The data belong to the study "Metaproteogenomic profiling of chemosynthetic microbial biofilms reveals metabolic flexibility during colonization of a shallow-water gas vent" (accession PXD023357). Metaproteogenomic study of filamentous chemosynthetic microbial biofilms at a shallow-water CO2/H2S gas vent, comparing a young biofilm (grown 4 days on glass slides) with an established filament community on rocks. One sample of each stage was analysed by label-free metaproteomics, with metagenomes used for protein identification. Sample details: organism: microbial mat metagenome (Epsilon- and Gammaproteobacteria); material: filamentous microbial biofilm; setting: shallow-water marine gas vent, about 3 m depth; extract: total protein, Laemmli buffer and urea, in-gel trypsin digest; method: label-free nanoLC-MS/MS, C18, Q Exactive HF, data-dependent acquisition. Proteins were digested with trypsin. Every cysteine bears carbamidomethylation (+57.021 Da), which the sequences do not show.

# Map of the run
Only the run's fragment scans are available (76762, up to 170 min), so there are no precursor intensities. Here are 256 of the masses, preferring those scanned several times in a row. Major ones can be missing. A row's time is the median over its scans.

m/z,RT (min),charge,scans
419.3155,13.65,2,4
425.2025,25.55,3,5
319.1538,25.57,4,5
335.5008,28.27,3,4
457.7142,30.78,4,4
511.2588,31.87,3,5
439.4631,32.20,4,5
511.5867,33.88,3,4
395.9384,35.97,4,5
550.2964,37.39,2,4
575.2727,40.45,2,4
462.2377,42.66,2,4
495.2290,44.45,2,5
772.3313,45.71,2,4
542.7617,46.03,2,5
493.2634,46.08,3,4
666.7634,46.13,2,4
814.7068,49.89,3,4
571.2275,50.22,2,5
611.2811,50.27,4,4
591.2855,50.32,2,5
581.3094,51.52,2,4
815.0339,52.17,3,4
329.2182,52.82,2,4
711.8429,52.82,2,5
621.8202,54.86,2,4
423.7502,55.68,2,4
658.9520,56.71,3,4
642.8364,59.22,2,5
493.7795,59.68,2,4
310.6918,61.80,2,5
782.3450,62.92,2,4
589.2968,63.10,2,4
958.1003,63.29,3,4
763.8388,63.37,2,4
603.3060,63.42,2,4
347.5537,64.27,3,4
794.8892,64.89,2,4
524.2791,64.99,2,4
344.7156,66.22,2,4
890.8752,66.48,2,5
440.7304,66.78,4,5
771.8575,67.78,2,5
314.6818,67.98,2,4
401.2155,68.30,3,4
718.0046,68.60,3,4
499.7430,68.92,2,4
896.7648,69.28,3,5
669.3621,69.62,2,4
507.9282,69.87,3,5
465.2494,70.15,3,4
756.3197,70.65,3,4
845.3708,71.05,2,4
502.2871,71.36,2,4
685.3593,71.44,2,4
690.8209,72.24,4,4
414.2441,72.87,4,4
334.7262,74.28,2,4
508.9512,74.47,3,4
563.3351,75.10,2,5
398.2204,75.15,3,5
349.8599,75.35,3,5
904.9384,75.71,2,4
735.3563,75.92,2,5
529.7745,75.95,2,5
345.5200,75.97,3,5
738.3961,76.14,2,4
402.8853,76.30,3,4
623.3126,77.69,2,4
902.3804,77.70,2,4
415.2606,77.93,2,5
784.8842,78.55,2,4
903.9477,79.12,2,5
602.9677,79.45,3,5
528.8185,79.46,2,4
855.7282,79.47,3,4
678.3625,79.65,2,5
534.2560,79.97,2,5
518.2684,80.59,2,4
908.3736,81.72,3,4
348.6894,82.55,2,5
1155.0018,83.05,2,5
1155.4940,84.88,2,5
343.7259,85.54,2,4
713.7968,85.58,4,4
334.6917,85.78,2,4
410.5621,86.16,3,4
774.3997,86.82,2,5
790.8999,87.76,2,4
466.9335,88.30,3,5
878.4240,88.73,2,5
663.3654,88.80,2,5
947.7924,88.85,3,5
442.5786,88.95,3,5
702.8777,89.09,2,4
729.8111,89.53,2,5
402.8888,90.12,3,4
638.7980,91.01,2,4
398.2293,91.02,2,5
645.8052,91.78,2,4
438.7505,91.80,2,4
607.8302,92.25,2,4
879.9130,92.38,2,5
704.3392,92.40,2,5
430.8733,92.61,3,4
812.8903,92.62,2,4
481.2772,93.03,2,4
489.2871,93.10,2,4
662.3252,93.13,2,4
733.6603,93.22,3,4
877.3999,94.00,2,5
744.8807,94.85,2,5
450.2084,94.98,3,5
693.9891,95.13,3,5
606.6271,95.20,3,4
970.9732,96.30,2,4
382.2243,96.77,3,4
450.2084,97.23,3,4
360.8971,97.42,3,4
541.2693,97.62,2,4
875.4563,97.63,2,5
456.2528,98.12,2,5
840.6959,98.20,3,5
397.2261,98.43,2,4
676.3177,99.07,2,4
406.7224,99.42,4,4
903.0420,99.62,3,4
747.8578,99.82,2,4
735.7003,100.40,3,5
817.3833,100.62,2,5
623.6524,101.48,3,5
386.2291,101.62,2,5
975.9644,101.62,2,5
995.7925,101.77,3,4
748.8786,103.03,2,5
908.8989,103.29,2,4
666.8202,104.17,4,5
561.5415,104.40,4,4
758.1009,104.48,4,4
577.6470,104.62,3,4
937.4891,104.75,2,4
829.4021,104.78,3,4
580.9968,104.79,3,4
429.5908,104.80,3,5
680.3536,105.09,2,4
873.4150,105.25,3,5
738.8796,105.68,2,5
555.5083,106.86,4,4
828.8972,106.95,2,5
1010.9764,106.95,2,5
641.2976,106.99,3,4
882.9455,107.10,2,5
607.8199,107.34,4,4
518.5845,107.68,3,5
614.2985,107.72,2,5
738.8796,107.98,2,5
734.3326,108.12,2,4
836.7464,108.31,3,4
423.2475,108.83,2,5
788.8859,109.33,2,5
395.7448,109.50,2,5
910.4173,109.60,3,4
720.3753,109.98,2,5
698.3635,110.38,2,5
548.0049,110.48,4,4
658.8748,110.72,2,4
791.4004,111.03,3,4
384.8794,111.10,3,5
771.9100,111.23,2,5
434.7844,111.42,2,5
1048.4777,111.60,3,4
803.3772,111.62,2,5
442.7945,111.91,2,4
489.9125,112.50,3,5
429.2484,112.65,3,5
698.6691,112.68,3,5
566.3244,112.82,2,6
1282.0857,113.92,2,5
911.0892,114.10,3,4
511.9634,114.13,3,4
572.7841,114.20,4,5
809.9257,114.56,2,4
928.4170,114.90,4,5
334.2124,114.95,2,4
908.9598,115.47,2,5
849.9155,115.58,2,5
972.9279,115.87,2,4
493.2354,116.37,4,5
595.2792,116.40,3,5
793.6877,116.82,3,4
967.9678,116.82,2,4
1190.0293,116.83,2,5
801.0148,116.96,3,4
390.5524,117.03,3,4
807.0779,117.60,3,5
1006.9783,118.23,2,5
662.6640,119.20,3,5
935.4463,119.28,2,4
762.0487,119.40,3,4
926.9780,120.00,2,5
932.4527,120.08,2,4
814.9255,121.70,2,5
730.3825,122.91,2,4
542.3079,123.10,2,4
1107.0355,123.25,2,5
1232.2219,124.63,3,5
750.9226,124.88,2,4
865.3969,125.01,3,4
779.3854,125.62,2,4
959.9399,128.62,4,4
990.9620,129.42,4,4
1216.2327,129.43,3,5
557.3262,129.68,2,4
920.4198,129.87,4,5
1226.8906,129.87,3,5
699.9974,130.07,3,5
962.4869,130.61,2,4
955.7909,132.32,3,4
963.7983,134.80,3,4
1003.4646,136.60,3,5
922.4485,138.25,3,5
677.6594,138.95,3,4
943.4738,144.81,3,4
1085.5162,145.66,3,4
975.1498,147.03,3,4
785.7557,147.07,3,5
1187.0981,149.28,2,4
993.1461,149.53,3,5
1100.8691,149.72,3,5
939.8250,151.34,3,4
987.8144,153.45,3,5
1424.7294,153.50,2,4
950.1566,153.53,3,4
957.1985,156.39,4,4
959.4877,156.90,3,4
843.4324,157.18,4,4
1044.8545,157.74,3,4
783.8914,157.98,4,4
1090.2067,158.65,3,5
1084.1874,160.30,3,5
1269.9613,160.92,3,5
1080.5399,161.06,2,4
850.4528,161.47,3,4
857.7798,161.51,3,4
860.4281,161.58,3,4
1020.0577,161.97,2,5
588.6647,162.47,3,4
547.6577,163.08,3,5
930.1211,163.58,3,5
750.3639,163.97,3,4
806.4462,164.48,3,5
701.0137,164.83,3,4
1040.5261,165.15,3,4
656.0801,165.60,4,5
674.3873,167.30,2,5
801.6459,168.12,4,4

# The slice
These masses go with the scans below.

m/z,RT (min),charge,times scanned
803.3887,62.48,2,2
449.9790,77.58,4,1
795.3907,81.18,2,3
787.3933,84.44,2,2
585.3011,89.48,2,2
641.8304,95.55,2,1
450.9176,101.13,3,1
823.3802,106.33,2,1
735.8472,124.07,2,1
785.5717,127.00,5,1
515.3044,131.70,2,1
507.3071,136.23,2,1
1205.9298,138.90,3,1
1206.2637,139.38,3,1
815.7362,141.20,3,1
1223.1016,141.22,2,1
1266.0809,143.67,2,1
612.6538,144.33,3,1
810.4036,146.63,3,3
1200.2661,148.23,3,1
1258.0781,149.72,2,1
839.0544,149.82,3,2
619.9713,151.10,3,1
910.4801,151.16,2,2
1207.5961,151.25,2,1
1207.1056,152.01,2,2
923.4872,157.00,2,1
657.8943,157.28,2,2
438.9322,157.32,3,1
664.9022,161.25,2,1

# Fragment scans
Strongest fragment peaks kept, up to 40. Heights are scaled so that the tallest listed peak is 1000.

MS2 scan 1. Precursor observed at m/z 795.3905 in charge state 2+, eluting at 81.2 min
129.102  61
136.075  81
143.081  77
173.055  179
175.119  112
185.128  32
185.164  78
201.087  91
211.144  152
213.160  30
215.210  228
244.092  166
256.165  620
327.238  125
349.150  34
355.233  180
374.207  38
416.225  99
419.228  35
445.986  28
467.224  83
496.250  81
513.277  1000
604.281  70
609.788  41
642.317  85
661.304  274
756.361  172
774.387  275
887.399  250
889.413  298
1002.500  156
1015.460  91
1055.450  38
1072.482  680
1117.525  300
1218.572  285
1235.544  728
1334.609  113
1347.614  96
Explained peaks:
* 136.075 = imm. Y
* 143.081 = b2
* 175.119 = y1
* 185.128 = int(AL)
* 185.164 = int(LV-CO)
* 213.160 = int(LV)
* 244.092 = int(NE)
* 256.165 = b3
* 327.238 = a4
* 349.150 = int(YGQ)
* 355.233 = b4
* 416.225 = y4
* 496.250 = y5-NH3
* 513.277 = y5
* 642.317 = y6
* 756.361 = y7
* 887.399 = y8
* 1015.460 = y9
* 1055.450 = y10-NH3
* 1072.482 = y10
* 1235.544 = y11
* 1334.609 = y12
First choice: AALVYGQMNEPP(+15.99)GAR - 70%

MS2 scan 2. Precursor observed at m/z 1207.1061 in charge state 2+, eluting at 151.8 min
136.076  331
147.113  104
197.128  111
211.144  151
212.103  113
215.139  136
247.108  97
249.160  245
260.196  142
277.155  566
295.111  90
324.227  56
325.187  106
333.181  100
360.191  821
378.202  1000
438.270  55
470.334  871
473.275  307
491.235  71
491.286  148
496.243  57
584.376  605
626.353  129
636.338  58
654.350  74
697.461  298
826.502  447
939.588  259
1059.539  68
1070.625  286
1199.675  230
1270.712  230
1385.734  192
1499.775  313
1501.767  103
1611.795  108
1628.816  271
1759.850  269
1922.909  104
Explained peaks:
* 136.076 = imm. Y
* 147.113 = y1
* 197.128 = int(TL-H2O)
* 211.144 = int(PL)
* 212.103 = int(NP)
* 215.139 = int(TL)
* 249.160 = a2
* 260.196 = y2
* 277.155 = b2
* 295.111 = int(YM)
* 324.227 = int(PLI)
* 325.187 = int(INP)
* 360.191 = b3-H2O
* 378.202 = b3
* 438.270 = int(INPL)
* 470.334 = y4
* 473.275 = b4-H2O
* 491.286 = b4
* 584.376 = y5
* 626.353 = a5
* 636.338 = b5-H2O
* 654.350 = b5
* 697.461 = y6
* 826.502 = y7
* 939.588 = y8
* 1070.625 = y9
* 1199.675 = y10
* 1270.712 = y11
* 1385.734 = y12
* 1499.775 = y13
* 1611.795 = y14-NH3
* 1628.816 = y14
* 1759.850 = y15
* 1922.909 = y16
First choice: LYTLYMENDAEMIEINPLIK - 99%

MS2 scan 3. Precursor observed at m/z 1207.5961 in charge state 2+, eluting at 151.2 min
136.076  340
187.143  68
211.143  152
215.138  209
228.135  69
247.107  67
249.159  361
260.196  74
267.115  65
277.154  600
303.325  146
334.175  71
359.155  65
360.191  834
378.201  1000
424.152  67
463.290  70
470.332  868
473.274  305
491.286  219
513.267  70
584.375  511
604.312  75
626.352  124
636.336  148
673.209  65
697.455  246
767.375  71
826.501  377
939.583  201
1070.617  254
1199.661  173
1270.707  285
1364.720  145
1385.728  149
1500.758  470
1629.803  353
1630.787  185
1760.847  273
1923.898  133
Relative to scan 2, the neutral mass is about 0.98 Da heavier. The peaks in common include that scan's y5, y6, y7, y8, y9, y10, y11 and y12. Moved by the same mass: scan 2's y13 to 1500.758, y14 to 1629.803, y15 to 1760.847, y16 to 1923.898.
Explained peaks:
* 136.076 = imm. Y
* 187.143 = int(TL-CO)
* 211.143 = int(PL)
* 215.138 = int(TL)
* 228.135 = int(IN)
* 249.159 = a2
* 260.196 = y2
* 277.154 = b2
* 360.191 = b3-H2O
* 378.201 = b3
* 424.152 = int(YME)
* 463.290 = a4
* 470.332 = y4
* 473.274 = b4-H2O
* 491.286 = b4
* 584.375 = y5
* 636.336 = b5-H2O
* 697.455 = y6
* 767.375 = b6-H2O
* 826.501 = y7
* 939.583 = y8
* 1070.617 = y9
* 1199.661 = y10
* 1270.707 = y11
* 1385.728 = y12
* 1500.758 = y13
* 1629.803 = y14
* 1760.847 = y15
* 1923.898 = y16
First choice: LYTLYMEN(+0.98)DAEMIEINPLIK - 99%

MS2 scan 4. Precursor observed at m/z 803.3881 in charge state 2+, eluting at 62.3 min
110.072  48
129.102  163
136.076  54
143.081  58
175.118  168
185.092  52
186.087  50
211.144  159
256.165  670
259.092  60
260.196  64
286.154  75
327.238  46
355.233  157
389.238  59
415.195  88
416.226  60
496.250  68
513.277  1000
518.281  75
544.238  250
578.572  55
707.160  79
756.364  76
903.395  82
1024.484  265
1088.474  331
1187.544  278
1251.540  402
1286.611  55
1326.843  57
Explained peaks:
* 136.076 = imm. Y
* 143.081 = b2
* 175.118 = y1
* 186.087 = int(GQ)
* 256.165 = b3
* 286.154 = y3-NH3
* 327.238 = a4
* 355.233 = b4
* 416.226 = y4
* 496.250 = y5-NH3
* 513.277 = y5
* 756.364 = y7
* 903.395 = y8
* 1024.484 = y10-CH4SO
* 1088.474 = y10
* 1187.544 = y11-CH4SO
* 1251.540 = y11
* 1286.611 = y12-CH4SO
First choice: AALVYGQM(+15.99)NEPP(+15.99)GAR - 70%

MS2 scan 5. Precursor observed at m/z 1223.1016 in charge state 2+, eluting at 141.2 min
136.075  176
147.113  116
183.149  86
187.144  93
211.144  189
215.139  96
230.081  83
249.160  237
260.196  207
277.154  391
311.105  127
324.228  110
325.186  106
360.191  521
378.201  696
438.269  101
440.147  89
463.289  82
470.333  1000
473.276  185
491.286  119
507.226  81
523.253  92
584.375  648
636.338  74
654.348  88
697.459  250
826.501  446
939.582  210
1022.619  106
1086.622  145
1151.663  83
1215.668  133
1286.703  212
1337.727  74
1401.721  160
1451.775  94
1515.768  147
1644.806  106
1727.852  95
Relative to scan 2, this peptide measures about 31.99 Da heavier. The peaks in common include scan 2's b5, y1, y2, y4, y5, y6, y7 and y8.
Explained peaks:
* 136.075 = imm. Y
* 147.113 = y1
* 183.149 = int(PL-CO)
* 187.144 = int(TL-CO)
* 211.144 = int(PL)
* 215.139 = int(TL)
* 249.160 = a2
* 260.196 = y2
* 277.154 = b2
* 311.105 = int(YM(+15.99))
* 324.228 = int(PLI)
* 325.186 = int(INP)
* 360.191 = b3-H2O
* 378.201 = b3
* 438.269 = int(INPL)
* 440.147 = int(YM(+15.99)E)
* 463.289 = a4
* 470.333 = y4
* 473.276 = b4-H2O
* 491.286 = b4
* 584.375 = y5
* 636.338 = b5-H2O
* 654.348 = b5
* 697.459 = y6
* 826.501 = y7
* 939.582 = y8
* 1022.619 = y9-CH4SO
* 1086.622 = y9
* 1151.663 = y10-CH4SO
* 1215.668 = y10
* 1286.703 = y11
* 1337.727 = y12-CH4SO
* 1401.721 = y12
* 1451.775 = y13-CH4SO
* 1515.768 = y13
* 1644.806 = y14
* 1727.852 = y15-CH4SO
First choice: LYTLYM(+15.99)ENDAEM(+15.99)IEINPLIK - 99%

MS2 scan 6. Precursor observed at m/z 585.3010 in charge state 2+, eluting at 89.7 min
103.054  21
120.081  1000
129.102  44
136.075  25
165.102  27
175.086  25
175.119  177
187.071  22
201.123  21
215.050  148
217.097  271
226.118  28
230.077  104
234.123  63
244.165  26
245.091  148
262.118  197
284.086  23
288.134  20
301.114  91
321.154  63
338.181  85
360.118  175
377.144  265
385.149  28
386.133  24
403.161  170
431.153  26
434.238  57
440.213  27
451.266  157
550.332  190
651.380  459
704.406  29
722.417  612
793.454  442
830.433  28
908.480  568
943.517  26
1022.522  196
Explained peaks:
* 120.081 = imm. F
* 136.075 = imm. Y
* 175.119 = y1
* 187.071 = int(DA)
* 201.123 = int(TV)
* 230.077 = int(ND)
* 234.123 = a2
* 245.091 = b2-NH3
* 262.118 = b2
* 301.114 = int(NDA)
* 321.154 = y2-NH3
* 338.181 = y2
* 360.118 = b3-NH3
* 377.144 = b3
* 431.153 = b4-NH3
* 434.238 = y3-NH3
* 451.266 = y3
* 550.332 = y4
* 651.380 = y5
* 704.406 = y6-H2O
* 722.417 = y6
* 793.454 = y7
* 908.480 = y8
* 1022.522 = y9
First choice: FNDAATVLYR - 99%

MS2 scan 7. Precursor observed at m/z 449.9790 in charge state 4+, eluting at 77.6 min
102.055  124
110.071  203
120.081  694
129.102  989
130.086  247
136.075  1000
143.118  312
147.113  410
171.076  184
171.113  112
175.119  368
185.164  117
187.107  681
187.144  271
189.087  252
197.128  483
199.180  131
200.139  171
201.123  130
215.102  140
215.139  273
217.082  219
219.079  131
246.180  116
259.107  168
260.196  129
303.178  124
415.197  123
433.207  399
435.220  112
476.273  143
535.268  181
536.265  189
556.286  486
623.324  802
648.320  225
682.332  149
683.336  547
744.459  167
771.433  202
Explained peaks:
* 102.055 = a1
* 110.071 = imm. H
* 175.119 = y1
* 215.139 = a2
* 476.273 = y8^2
* 556.286 = y9^2
* 623.324 = y5
First choice: ELSENICSLKPHVDR - 90%

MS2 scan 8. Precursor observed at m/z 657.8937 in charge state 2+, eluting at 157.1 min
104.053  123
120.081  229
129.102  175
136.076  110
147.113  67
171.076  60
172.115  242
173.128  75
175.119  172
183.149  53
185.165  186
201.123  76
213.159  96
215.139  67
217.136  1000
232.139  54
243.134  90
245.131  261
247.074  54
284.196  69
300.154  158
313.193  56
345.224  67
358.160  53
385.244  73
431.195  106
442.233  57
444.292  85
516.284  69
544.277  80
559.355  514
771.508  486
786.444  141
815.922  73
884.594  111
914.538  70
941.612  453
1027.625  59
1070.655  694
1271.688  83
Explained peaks:
* 104.053 = imm. M
* 175.119 = y1
* 185.165 = int(LV-CO)
* 213.159 = int(LV)
* 215.139 = int(LT)
* 217.136 = a2
* 243.134 = int(IE)
* 245.131 = b2
* 284.196 = int(GLL)
* 300.154 = int(IEG)
* 385.244 = int(GLLT)
* 431.195 = b4
* 516.284 = a5
* 544.277 = b5
* 559.355 = y5
* 771.508 = y7
* 884.594 = y8
* 941.612 = y9
* 1070.655 = y10
First choice: MIEGLLVGLLTR - 99%

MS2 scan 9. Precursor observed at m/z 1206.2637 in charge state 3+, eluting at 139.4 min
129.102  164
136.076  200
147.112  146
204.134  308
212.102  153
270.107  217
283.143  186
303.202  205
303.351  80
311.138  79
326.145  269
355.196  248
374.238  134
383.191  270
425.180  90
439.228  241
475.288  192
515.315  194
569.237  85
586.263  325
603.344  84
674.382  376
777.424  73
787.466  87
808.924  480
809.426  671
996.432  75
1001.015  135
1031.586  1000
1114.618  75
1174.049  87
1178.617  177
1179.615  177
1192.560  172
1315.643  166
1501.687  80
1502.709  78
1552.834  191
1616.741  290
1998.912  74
Explained peaks:
* 129.102 = y1-H2O
* 136.076 = imm. Y
* 147.112 = y1
* 204.134 = y2
* 212.102 = int(NP)
* 270.107 = int(PN(+0.98)G)
* 283.143 = a2
* 303.202 = y3
* 311.138 = b2
* 326.145 = int(PNN)
* 374.238 = y4
* 383.191 = int(PN(+0.98)GI)
* 425.180 = b3
* 439.228 = int(IPNN)
* 475.288 = y5
* 586.263 = int(PNNLM(+15.99))
* 603.344 = y6
* 674.382 = y7
* 787.466 = y8
* 808.924 = y15^2
* 809.426 = y15^2 isotope
* 1031.586 = y10
* 1114.618 = y11-CH4SO
* 1178.617 = y11
* 1179.615 = y11 isotope
* 1315.643 = b13
* 1616.741 = b16
* 1998.912 = b20
First choice: YFNPVGAHASGTIGEDPN(+0.98)GIPNNLM(+15.99)PFIAQTAVGK via the M+2 peak - 80%; alternatively YFNPVGAHASGTIGEDPNGIPNNLM(+15.99)PFIAQTAVGK via the M+3 peak - 10%

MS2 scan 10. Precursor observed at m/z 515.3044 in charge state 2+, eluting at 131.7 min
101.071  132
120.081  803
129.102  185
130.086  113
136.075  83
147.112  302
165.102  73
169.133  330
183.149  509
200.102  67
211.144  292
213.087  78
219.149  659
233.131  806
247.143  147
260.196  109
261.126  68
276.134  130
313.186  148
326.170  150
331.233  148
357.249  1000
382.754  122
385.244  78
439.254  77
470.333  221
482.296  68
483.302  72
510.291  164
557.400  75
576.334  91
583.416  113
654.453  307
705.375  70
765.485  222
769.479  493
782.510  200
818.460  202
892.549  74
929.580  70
Explained peaks:
* 129.102 = y1-H2O
* 130.086 = y1-NH3
* 147.112 = y1
* 233.131 = a2
* 260.196 = y2
* 261.126 = b2
* 326.170 = int(LPD)
* 331.233 = y3
* 385.244 = y7^2
* 439.254 = int(LPDL)
* 483.302 = p-CH4SO^2
* 510.291 = int(PDLIA)
* 557.400 = y5
* 769.479 = y7
First choice: M(+15.99)LPDLIALK - 99%

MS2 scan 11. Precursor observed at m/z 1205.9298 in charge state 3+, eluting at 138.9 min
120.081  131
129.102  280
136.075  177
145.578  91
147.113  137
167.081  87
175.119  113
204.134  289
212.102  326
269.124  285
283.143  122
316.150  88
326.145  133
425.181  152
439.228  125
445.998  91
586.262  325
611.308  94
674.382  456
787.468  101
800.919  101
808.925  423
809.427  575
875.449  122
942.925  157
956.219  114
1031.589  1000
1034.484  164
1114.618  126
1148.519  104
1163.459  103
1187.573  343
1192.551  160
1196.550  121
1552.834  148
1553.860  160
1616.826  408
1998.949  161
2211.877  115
Explained peaks:
* 120.081 = imm. F
* 129.102 = y1-H2O
* 136.075 = imm. Y
* 147.113 = y1
* 204.134 = y2
* 212.102 = int(NP)
* 269.124 = int(PNG)
* 283.143 = a2
* 326.145 = int(PNN)
* 425.181 = b3
* 439.228 = int(IPNN)
* 586.262 = int(PNNLM(+15.99))
* 674.382 = y7
* 787.468 = y8
* 808.925 = y15^2
* 809.427 = y15^2 isotope
* 942.925 = b19^2
* 1031.589 = y10
* 1114.618 = y11-CH4SO
First choice: YFNPVGAHASGTIGEDPNGIPNNLM(+15.99)PFIAQTAVGK via the M+2 peak - 55%

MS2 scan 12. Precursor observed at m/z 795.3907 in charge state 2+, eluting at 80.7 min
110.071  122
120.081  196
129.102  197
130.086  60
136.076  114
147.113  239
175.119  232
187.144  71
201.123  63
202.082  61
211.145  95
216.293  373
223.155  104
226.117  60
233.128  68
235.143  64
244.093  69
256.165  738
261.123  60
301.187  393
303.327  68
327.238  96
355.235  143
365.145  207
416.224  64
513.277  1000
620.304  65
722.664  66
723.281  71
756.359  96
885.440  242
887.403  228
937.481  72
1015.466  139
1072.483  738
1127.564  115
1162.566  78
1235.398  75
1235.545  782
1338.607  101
Explained peaks:
* 136.076 = imm. Y
* 175.119 = y1
* 244.093 = int(NE)
* 256.165 = b3
* 327.238 = a4
* 355.235 = b4
* 416.224 = y4
* 513.277 = y5
* 756.359 = y7
* 887.403 = y8
* 1015.466 = y9
* 1072.483 = y10
* 1235.545 = y11
First choice: AALVYGQMNEPP(+15.99)GAR - 70%

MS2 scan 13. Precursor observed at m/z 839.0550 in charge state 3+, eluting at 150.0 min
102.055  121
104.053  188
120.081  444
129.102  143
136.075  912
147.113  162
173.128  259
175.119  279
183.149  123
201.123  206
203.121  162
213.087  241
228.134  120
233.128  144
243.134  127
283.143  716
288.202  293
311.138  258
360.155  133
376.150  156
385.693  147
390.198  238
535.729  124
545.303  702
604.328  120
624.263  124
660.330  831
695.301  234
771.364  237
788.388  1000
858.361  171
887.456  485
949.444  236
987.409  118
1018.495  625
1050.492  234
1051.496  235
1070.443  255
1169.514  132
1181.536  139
Explained peaks:
* 102.055 = imm. E
* 104.053 = imm. M
* 120.081 = imm. F
* 136.075 = imm. Y
* 173.128 = int(TV-CO)
* 175.119 = y1
* 201.123 = int(TV)
* 213.087 = int(PD)
* 228.134 = int(VQ)
* 243.134 = int(EL)
* 283.143 = a2
* 288.202 = y2
* 311.138 = b2
* 360.155 = int(FPD)
* 385.693 = y7-H2O^2
* 545.303 = y5
* 624.263 = int(PDFTY)
* 660.330 = y6
* 695.301 = int(PDFTYA)
* 771.364 = y7-NH3
* 788.388 = y7
* 887.456 = y8
* 1018.495 = y9
First choice: YFPDFTYAYETVMVQN(+0.98)GAELR - 90%

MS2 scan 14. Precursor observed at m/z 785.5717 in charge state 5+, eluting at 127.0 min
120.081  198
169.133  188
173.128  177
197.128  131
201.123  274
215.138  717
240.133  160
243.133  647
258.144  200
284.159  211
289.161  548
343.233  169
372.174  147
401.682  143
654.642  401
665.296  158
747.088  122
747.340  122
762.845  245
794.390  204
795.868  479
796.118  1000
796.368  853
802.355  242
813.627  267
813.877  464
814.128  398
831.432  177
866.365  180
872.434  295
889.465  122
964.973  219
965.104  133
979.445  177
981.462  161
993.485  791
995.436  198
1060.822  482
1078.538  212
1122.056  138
Explained peaks: -
First choice: unknown

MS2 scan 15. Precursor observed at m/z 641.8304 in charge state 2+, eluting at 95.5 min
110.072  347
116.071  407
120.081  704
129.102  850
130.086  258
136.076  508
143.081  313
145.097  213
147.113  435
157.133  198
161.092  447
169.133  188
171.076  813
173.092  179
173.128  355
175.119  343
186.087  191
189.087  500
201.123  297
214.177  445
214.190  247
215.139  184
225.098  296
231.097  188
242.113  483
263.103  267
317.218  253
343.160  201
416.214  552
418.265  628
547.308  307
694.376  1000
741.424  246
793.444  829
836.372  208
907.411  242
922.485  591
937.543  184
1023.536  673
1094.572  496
Explained peaks:
* 120.081 = imm. F
* 129.102 = y1-H2O
* 130.086 = y1-NH3
* 145.097 = int(TA-CO)
* 147.113 = y1
* 161.092 = a2
* 171.076 = b2-H2O
* 173.092 = int(TA)
* 189.087 = b2
* 231.097 = int(TE)
* 242.113 = b3-H2O
* 317.218 = y3
* 343.160 = b4-H2O
* 418.265 = y4
* 547.308 = y5
* 694.376 = y6
* 793.444 = y7
* 922.485 = y8
* 1023.536 = y9
* 1094.572 = y10
First choice: STATEVFETGIK - 99%

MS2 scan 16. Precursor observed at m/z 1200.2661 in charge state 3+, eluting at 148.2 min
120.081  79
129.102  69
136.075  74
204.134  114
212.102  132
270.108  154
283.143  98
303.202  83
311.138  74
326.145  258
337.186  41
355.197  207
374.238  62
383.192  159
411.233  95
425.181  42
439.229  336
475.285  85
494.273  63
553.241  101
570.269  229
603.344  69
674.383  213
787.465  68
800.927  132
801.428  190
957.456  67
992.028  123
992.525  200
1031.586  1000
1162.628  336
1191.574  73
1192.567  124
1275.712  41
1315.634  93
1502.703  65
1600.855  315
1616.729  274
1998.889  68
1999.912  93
Explained peaks:
* 120.081 = imm. F
* 129.102 = y1-H2O
* 136.075 = imm. Y
* 204.134 = y2
* 212.102 = int(NP)
* 283.143 = a2
* 303.202 = y3
* 311.138 = b2
* 326.145 = int(PNN)
* 374.238 = y4
* 425.181 = b3
* 439.229 = int(IPNN)
* 475.285 = y5
* 570.269 = int(PNNLM)
* 603.344 = y6
* 674.383 = y7
* 787.465 = y8
* 800.927 = y15^2
* 801.428 = y15^2 isotope
* 957.456 = b9
* 1031.586 = y10
* 1162.628 = y11
* 1275.712 = y12
* 1315.634 = b13
* 1600.855 = y15
* 1616.729 = b16
First choice: YFNPVGAHASGTIGEDPNGIPNNLMPFIAQTAVGK via the M+1 peak - 65%; alternatively YFNPVGAHASGTIGEDPN(+0.98)GIPNNLMPFIAQTAVGK - 25%

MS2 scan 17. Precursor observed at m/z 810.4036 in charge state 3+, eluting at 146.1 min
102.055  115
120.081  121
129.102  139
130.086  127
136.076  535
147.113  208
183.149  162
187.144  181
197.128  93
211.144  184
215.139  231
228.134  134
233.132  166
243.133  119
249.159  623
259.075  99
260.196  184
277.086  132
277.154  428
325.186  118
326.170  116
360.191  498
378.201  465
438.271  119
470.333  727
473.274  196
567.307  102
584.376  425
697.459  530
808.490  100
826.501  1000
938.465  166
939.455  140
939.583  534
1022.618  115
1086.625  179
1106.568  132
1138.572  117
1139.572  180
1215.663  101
Compared with scan 5, the neutral mass is about 16.00 Da lighter. Shared peaks include that scan's y2, y4, y5, y6, y7, y8, y9 and y10.
Explained peaks:
* 102.055 = imm. E
* 129.102 = y1-H2O
* 130.086 = y1-NH3
* 136.076 = imm. Y
* 147.113 = y1
* 183.149 = int(PL-CO)
* 187.144 = y3^2
* 197.128 = int(TL-H2O)
* 211.144 = int(PL)
* 215.139 = int(TL)
* 228.134 = int(IN)
* 243.133 = int(IE)
* 249.159 = a2
* 259.075 = int(EM(+15.99)-H2O)
* 260.196 = y2
* 277.086 = int(EM(+15.99))
* 277.154 = b2
* 325.186 = int(INP)
* 360.191 = b3-H2O
* 378.201 = b3
* 438.271 = int(INPL)
* 470.333 = y4
* 473.274 = b4-H2O
* 584.376 = y5
* 697.459 = y6
* 808.490 = y7-H2O
* 826.501 = y7
* 939.583 = y8
* 1022.618 = y9-CH4SO
* 1086.625 = y9
* 1215.663 = y10
First choice: LYTLYMENDAEM(+15.99)IEINPLIK - 98%

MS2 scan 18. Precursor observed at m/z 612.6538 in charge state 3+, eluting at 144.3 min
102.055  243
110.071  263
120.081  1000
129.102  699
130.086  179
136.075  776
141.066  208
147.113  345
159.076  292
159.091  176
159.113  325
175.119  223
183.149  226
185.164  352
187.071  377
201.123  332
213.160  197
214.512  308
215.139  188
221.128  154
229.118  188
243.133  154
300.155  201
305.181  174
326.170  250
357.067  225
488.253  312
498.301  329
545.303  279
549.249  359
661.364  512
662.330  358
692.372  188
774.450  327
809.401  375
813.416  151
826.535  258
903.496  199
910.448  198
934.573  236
Explained peaks:
* 102.055 = imm. E
* 120.081 = imm. F
* 129.102 = y1-H2O
* 130.086 = y1-NH3
* 147.113 = y1
* 305.181 = y3
* 326.170 = int(PLD)
* 488.253 = b5
* 549.249 = y5
* 662.330 = y6
* 809.401 = y7
* 813.416 = b8
* 910.448 = y8
First choice: LGAM(+15.99)VPLDLTFIDETGK - 99%
Probable co-eluting peptide: RLLDYLEPDLIHVLK/3 at m/z 613.03, with b4 498.301, b5 661.364, b6 774.450, b7 903.496, y8 934.573

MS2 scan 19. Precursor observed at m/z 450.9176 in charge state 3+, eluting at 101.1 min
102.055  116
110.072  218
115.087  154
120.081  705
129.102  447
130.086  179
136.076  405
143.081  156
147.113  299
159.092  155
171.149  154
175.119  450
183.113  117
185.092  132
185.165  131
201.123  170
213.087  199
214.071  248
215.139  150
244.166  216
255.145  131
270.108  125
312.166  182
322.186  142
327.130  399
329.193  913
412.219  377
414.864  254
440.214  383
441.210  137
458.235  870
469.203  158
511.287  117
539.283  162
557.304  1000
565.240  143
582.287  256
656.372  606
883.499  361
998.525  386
Explained peaks:
* 102.055 = imm. E
* 115.087 = a2
* 143.081 = b2
* 175.119 = y1
* 185.092 = int(PN(+0.98)-CO)
* 213.087 = int(PN(+0.98))
* 255.145 = y2-NH3
* 270.108 = int(PN(+0.98)G)
* 312.166 = y3-NH3
* 327.130 = int(PN(+0.98)GG)
* 329.193 = y3
* 440.214 = int(PN(+0.98)GGI)
* 441.210 = y4-NH3
* 458.235 = y4
* 539.283 = y11-H2O^2
* 557.304 = y5
* 582.287 = b7
* 656.372 = y6
* 883.499 = y9
* 998.525 = y10
First choice: AAIPN(+0.98)GGIVVEGPR - 98%

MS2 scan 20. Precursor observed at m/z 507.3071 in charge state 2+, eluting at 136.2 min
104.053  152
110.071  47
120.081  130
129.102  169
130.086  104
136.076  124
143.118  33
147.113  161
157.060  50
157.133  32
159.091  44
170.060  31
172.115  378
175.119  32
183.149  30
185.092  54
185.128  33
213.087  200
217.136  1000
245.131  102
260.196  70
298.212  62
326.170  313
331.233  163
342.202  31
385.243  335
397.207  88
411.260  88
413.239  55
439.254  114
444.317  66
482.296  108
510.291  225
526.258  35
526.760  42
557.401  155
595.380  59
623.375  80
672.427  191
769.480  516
Against scan 10, the neutral mass is about 15.99 Da lighter. Shared peaks include scan 10's y1, y2, y3, y5, y7 and y7^2. Shifted by that mass: that scan's b2 to 245.131.
Explained peaks:
* 104.053 = imm. M
* 129.102 = y1-H2O
* 130.086 = y1-NH3
* 147.113 = y1
* 157.133 = int(IA-CO)
* 185.092 = int(PD-CO)
* 185.128 = int(IA)
* 213.087 = int(PD)
* 217.136 = a2
* 245.131 = b2
* 260.196 = y2
* 298.212 = int(LIA)
* 326.170 = int(LPD)
* 331.233 = y3
* 342.202 = int(DLI)
* 385.243 = y7^2
* 413.239 = int(DLIA)
* 439.254 = int(LPDL)
* 444.317 = y4
* 510.291 = int(PDLIA)
* 557.401 = y5
* 623.375 = int(PDLIAL)
* 672.427 = y6
* 769.480 = y7
First choice: MLPDLIALK - 99%

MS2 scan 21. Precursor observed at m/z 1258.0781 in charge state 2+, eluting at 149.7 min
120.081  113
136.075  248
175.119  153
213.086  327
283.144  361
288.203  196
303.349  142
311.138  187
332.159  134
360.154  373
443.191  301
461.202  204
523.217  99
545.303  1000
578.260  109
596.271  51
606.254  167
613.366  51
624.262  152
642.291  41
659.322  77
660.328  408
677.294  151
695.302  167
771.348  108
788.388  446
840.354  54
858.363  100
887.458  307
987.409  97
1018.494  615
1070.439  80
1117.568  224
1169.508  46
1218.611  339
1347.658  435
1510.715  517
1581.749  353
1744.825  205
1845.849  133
The same neutral mass as scan 13, at another charge and at about the same time. Recurring here: that scan's b2, y1, y2, y5, y6, y7, y8 and y9.
Explained peaks:
* 120.081 = imm. F
* 136.075 = imm. Y
* 175.119 = y1
* 213.086 = int(PD)
* 283.144 = a2
* 288.203 = y2
* 311.138 = b2
* 360.154 = int(FPD)
* 461.202 = int(PDFT)
* 523.217 = b4
* 545.303 = y5
* 624.262 = int(PDFTY)
* 660.328 = y6
* 695.302 = int(PDFTYA)
* 788.388 = y7
* 887.458 = y8
* 987.409 = b8-H2O
* 1018.494 = y9
* 1117.568 = y10
* 1218.611 = y11
* 1347.658 = y12
* 1510.715 = y13
* 1581.749 = y14
* 1744.825 = y15
* 1845.849 = y16
First choice: YFPDFTYAYETVMVQN(+0.98)GAELR - 99%

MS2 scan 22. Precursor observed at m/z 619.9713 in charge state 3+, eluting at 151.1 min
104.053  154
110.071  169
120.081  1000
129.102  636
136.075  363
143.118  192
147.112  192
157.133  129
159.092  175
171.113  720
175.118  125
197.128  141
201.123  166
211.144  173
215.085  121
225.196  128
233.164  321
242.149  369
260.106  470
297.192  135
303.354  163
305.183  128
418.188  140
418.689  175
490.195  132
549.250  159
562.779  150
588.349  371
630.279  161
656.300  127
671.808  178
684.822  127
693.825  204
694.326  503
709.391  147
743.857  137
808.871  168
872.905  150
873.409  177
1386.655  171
Explained peaks:
* 104.053 = imm. M
* 120.081 = imm. F
* 129.102 = y1-H2O
* 143.118 = a2
* 147.112 = y1
* 171.113 = b2
* 242.149 = b3
* 260.106 = int(GAM)
* 305.183 = y3
* 549.250 = y5
* 684.822 = y12-H2O^2
* 693.825 = y12^2
* 808.871 = y14^2
* 872.905 = y16^2
* 873.409 = y16^2 isotope
* 1386.655 = y12
First choice: LGAMVPLDLTFIDETGK plus a calcium ion in place of two protons (+37.947 Da), site not determined - 40%

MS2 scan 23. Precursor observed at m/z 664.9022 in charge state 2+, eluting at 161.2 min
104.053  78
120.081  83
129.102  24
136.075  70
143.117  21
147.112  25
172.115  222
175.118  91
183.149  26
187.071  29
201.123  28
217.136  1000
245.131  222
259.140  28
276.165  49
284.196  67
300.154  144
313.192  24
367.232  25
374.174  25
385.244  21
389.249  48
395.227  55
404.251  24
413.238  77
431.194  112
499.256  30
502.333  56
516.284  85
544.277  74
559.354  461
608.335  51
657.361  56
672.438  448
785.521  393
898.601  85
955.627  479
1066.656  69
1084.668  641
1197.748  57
Explained peaks: -
First choice: none found

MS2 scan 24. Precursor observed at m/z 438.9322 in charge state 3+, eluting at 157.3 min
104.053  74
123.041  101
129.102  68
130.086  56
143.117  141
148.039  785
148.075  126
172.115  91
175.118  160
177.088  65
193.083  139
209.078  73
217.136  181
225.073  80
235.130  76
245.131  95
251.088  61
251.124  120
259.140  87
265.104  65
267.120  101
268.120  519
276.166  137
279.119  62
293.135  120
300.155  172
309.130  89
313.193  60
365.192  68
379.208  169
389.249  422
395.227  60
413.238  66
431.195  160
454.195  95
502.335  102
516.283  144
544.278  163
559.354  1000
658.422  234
Same neutral mass as scan 8, at another charge and at about the same time. Shared peaks include that scan's b2, b4, b5, y1 and y5.
Explained peaks:
* 104.053 = imm. M
* 175.118 = y1
* 217.136 = a2
* 245.131 = b2
* 259.140 = y2-NH3
* 276.166 = y2
* 300.155 = int(IEG)
* 389.249 = y3
* 413.238 = int(IEGL)
* 431.195 = b4
* 502.335 = y4
* 516.283 = a5
* 544.278 = b5
* 559.354 = y5
* 658.422 = y6
First choice: MIEGLLVGLLTR - 99%

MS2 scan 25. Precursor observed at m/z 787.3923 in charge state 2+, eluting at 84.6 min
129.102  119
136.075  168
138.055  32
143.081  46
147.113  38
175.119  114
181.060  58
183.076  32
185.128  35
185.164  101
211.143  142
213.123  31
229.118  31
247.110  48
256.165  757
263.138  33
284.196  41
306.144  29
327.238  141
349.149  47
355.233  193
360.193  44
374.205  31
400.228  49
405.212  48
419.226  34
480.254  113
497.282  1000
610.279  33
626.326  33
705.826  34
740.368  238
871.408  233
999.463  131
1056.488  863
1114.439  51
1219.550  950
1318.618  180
Explained peaks:
* 136.075 = imm. Y
* 143.081 = b2
* 175.119 = y1
* 185.128 = int(AL)
* 256.165 = b3
* 263.138 = int(VY)
* 284.196 = int(ALV)
* 327.238 = a4
* 349.149 = int(YGQ)
* 355.233 = b4
* 400.228 = y4
* 480.254 = y5-NH3
* 497.282 = y5
* 610.279 = y11^2
* 626.326 = y6
* 740.368 = y7
* 871.408 = y8
* 999.463 = y9
* 1056.488 = y10
* 1219.550 = y11
* 1318.618 = y12
First choice: AALVYGQMNEPPGAR - 99%

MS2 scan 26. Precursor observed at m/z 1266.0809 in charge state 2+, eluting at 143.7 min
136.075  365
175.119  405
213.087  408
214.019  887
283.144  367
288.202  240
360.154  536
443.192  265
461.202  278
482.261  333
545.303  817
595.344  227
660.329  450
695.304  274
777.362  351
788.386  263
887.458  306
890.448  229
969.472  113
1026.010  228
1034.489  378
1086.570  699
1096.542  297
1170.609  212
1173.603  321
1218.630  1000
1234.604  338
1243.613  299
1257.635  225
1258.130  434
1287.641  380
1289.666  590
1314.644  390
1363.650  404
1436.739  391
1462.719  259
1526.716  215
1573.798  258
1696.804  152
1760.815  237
Relative to scan 13, this peptide measures about 16.00 Da heavier. The peaks in common include that scan's y1, y2, y5, y6, y7 and y8. Moved by the same mass: scan 13's y9 to 1034.489.
Explained peaks:
* 136.075 = imm. Y
* 175.119 = y1
* 283.144 = a2
* 288.202 = y2
* 360.154 = int(FPD)
* 461.202 = int(PDFT)
* 545.303 = y5
* 660.329 = y6
* 695.304 = int(PDFTYA)
* 788.386 = y7
* 887.458 = y8
* 1034.489 = y9
* 1170.609 = y11-CH4SO
* 1234.604 = y11
* 1363.650 = y12
* 1462.719 = y13-CH4SO
* 1526.716 = y13
* 1696.804 = y15-CH4SO
* 1760.815 = y15
First choice: YFPDFTYAYETVM(+15.99)VQN(+0.98)GAELR - 99%

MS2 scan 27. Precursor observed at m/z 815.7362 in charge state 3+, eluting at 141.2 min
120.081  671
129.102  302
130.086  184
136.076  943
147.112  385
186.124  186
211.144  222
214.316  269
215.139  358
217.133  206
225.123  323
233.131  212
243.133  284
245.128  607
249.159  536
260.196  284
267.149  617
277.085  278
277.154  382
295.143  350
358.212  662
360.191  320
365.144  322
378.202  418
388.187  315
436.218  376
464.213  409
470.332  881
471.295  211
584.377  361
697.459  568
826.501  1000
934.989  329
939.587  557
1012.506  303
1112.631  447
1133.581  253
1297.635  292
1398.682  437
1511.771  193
The same neutral mass as scan 5, in a different charge state and at about the same time. The peaks in common include that scan's b3, y1, y2, y4, y5, y6, y7 and y8.
Explained peaks:
* 129.102 = y1-H2O
* 130.086 = y1-NH3
* 136.076 = imm. Y
* 147.112 = y1
* 211.144 = int(PL)
* 215.139 = int(TL)
* 225.123 = int(IE-H2O)
* 243.133 = int(IE)
* 249.159 = a2
* 260.196 = y2
* 277.085 = int(M(+15.99)E)
* 277.154 = b2
* 360.191 = b3-H2O
* 378.202 = b3
* 470.332 = y4
* 584.377 = y5
* 697.459 = y6
* 826.501 = y7
* 939.587 = y8
First choice: LYTLYM(+15.99)ENDAEM(+15.99)IEINPLIK - 90%

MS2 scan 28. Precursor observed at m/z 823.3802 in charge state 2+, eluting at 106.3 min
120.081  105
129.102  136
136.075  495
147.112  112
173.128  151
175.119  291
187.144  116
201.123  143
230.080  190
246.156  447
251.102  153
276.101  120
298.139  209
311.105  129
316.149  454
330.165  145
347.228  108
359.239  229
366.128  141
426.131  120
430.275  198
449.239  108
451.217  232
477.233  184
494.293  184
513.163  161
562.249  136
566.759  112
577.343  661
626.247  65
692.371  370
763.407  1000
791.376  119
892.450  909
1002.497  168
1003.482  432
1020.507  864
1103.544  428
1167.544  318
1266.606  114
Explained peaks:
* 120.081 = imm. F
* 136.075 = imm. Y
* 173.128 = a2
* 175.119 = y1
* 201.123 = b2
* 246.156 = y2
* 276.101 = int(M(+15.99)Q)
* 298.139 = b3-H2O
* 311.105 = int(YM(+15.99))
* 316.149 = b3
* 359.239 = y3
* 366.128 = int(SDY)
* 426.131 = int(DYM(+15.99))
* 430.275 = y4
* 513.163 = int(SDYM(+15.99))
* 562.249 = b5-CH4SO
* 577.343 = y5
* 626.247 = b5
* 692.371 = y6
* 763.407 = y7
* 791.376 = p-CH4SO^2
* 892.450 = y8
* 1002.497 = y9-H2O
* 1003.482 = y9-NH3
* 1020.507 = y9
* 1103.544 = y10-CH4SO
* 1167.544 = y10
* 1266.606 = y11-CH4SO
First choice: ISDYM(+15.99)QEADFAIAR - 99%

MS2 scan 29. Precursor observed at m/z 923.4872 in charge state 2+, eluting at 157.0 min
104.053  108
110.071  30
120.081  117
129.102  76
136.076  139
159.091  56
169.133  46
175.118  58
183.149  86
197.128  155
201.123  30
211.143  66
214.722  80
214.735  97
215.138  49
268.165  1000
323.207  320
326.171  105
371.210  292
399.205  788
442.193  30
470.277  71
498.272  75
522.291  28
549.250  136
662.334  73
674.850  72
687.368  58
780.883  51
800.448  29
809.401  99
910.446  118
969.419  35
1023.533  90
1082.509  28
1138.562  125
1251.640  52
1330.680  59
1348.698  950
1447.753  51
Compared with scan 18, this peptide measures about 10.02 Da heavier. Shared peaks include scan 18's y5, y6, y7 and y8. Shifted by that mass: that scan's b5 to 498.272.
Explained peaks:
* 104.053 = imm. M
* 120.081 = imm. F
* 129.102 = y1-H2O
* 169.133 = a2
* 183.149 = int(PL-CO)
* 197.128 = b2
* 211.143 = int(PL)
* 215.138 = int(LT)
* 268.165 = b3
* 326.171 = int(PLD)
* 371.210 = a4
* 399.205 = b4
* 470.277 = a5
* 498.272 = b5
* 549.250 = y5
* 662.334 = y6
* 674.850 = y12^2
* 687.368 = int(PLDLTF)
* 809.401 = y7
* 910.446 = y8
* 1023.533 = y9
* 1138.562 = y10
* 1251.640 = y11
* 1330.680 = y12-H2O
* 1348.698 = y12
* 1447.753 = y13
First choice: (+26.02)-LGAMVPLDLTFIDETGK - 85%

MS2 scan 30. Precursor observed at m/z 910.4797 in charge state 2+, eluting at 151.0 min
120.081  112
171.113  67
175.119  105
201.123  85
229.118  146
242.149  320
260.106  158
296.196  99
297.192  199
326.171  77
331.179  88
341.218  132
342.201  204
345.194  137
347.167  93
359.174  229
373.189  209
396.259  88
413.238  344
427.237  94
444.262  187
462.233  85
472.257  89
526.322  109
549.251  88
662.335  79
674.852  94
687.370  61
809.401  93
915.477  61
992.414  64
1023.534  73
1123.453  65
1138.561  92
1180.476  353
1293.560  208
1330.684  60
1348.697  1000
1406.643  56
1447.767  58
Against scan 18, the neutral mass is about 15.99 Da lighter. The peaks in common include scan 18's y5, y6 and y7. Moved by the same mass: scan 18's b5 to 472.257.
Explained peaks:
* 120.081 = imm. F
* 171.113 = b2
* 242.149 = b3
* 260.106 = int(GAM)
* 326.171 = int(PLD)
* 345.194 = a4
* 359.174 = int(GAMV)
* 373.189 = b4
* 444.262 = a5
* 472.257 = b5
* 549.251 = y5
* 662.335 = y6
* 674.852 = y12^2
* 687.370 = int(PLDLTF)
* 809.401 = y7
* 1023.534 = y9
* 1138.561 = y10
* 1330.684 = y12-H2O
* 1348.697 = y12
* 1447.767 = y13
First choice: LGAMVPLDLTFIDETGK - 99%
Probable co-eluting peptide: DIIAILGMDELSEEDR/2 at m/z 909.95, with y1 175.119, b2 229.118, b3 342.201, b4 413.238, b5 526.322, y8 992.414, y9 1123.453, y10 1180.476, y11 1293.560, y12 1406.643

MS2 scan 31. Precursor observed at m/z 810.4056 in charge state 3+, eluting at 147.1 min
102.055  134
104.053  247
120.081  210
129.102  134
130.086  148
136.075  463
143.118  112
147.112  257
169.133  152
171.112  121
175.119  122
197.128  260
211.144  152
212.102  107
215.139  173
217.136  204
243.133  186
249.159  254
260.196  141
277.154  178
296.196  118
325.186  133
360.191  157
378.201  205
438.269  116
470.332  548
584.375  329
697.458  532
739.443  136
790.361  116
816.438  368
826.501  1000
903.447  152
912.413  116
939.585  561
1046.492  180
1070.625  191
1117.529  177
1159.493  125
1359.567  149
Same precursor as scan 17. A modification may sit on another residue here, which would move the fragments between the two sites. Recurring here: scan 17's b3, y1, y2, y4, y5, y6, y7 and y8.
Explained peaks:
* 102.055 = imm. E
* 104.053 = imm. M
* 129.102 = y1-H2O
* 130.086 = y1-NH3
* 136.075 = imm. Y
* 147.112 = y1
* 197.128 = int(TL-H2O)
* 211.144 = int(PL)
* 212.102 = int(NP)
* 215.139 = int(TL)
* 243.133 = int(IE)
* 249.159 = a2
* 260.196 = y2
* 277.154 = b2
* 325.186 = int(INP)
* 360.191 = b3-H2O
* 378.201 = b3
* 438.269 = int(INPL)
* 470.332 = y4
* 584.375 = y5
* 697.458 = y6
* 826.501 = y7
* 912.413 = b7-H2O
* 939.585 = y8
* 1070.625 = y9
* 1159.493 = b9
* 1359.567 = b11
First choice: LYTLYM(+15.99)ENDAEMIEINPLIK - 99%

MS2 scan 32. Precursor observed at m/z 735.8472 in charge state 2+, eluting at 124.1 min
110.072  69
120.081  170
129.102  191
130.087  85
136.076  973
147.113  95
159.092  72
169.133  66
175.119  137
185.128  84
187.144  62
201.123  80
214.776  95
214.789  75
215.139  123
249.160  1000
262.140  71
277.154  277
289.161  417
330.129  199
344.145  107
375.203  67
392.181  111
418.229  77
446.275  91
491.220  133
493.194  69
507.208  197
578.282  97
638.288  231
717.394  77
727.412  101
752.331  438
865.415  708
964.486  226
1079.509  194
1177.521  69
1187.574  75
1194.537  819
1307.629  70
Explained peaks:
* 120.081 = imm. F
* 136.076 = imm. Y
* 175.119 = y1
* 249.160 = a2
* 277.154 = b2
* 289.161 = y2
* 330.129 = int(DDV)
* 344.145 = int(IDD)
* 375.203 = int(LNF)
* 392.181 = b3
* 491.220 = y4
* 507.208 = b4
* 638.288 = y5
* 752.331 = y6
* 865.415 = y7
* 964.486 = y8
* 1079.509 = y9
* 1177.521 = y10-NH3
* 1194.537 = y10
* 1307.629 = y11
First choice: YIDDVLNFSDNR - 99%

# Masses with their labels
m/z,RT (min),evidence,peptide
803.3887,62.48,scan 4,AALVYGQM(+15.99)NEPP(+15.99)GAR (uncertain)
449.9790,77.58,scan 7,ELSENICSLKPHVDR
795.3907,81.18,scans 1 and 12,AALVYGQMNEPP(+15.99)GAR (uncertain)
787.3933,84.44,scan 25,AALVYGQMNEPPGAR
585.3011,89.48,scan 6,FNDAATVLYR
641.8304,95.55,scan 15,STATEVFETGIK
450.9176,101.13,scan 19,AAIPN(+0.98)GGIVVEGPR
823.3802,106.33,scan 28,ISDYM(+15.99)QEADFAIAR
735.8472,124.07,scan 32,YIDDVLNFSDNR
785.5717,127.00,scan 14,no label
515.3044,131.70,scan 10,M(+15.99)LPDLIALK
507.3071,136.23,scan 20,MLPDLIALK
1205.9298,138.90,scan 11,YFNPVGAHASGTIGEDPNGIPNNLM(+15.99)PFIAQTAVGK via the M+2 peak (uncertain)
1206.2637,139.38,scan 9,YFNPVGAHASGTIGEDPN(+0.98)GIPNNLM(+15.99)PFIAQTAVGK via the M+2 peak (uncertain)
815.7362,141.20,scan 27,LYTLYM(+15.99)ENDAEM(+15.99)IEINPLIK
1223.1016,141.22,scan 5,LYTLYM(+15.99)ENDAEM(+15.99)IEINPLIK
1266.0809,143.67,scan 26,YFPDFTYAYETVM(+15.99)VQN(+0.98)GAELR
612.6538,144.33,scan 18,LGAM(+15.99)VPLDLTFIDETGK
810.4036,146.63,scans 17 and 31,LYTLYM(+15.99)ENDAEMIEINPLIK
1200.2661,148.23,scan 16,YFNPVGAHASGTIGEDPNGIPNNLMPFIAQTAVGK via the M+1 peak (uncertain)
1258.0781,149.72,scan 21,YFPDFTYAYETVMVQN(+0.98)GAELR
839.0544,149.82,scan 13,YFPDFTYAYETVMVQN(+0.98)GAELR
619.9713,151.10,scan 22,LGAMVPLDLTFIDETGK with a calcium ion in place of two protons (+37.947 Da); the site is not settled (only a guess)
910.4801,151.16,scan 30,LGAMVPLDLTFIDETGK
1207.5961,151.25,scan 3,LYTLYMEN(+0.98)DAEMIEINPLIK
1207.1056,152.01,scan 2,LYTLYMENDAEMIEINPLIK
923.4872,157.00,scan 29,(+26.02)-LGAMVPLDLTFIDETGK
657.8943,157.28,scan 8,MIEGLLVGLLTR
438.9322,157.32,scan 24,MIEGLLVGLLTR
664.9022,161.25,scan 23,no label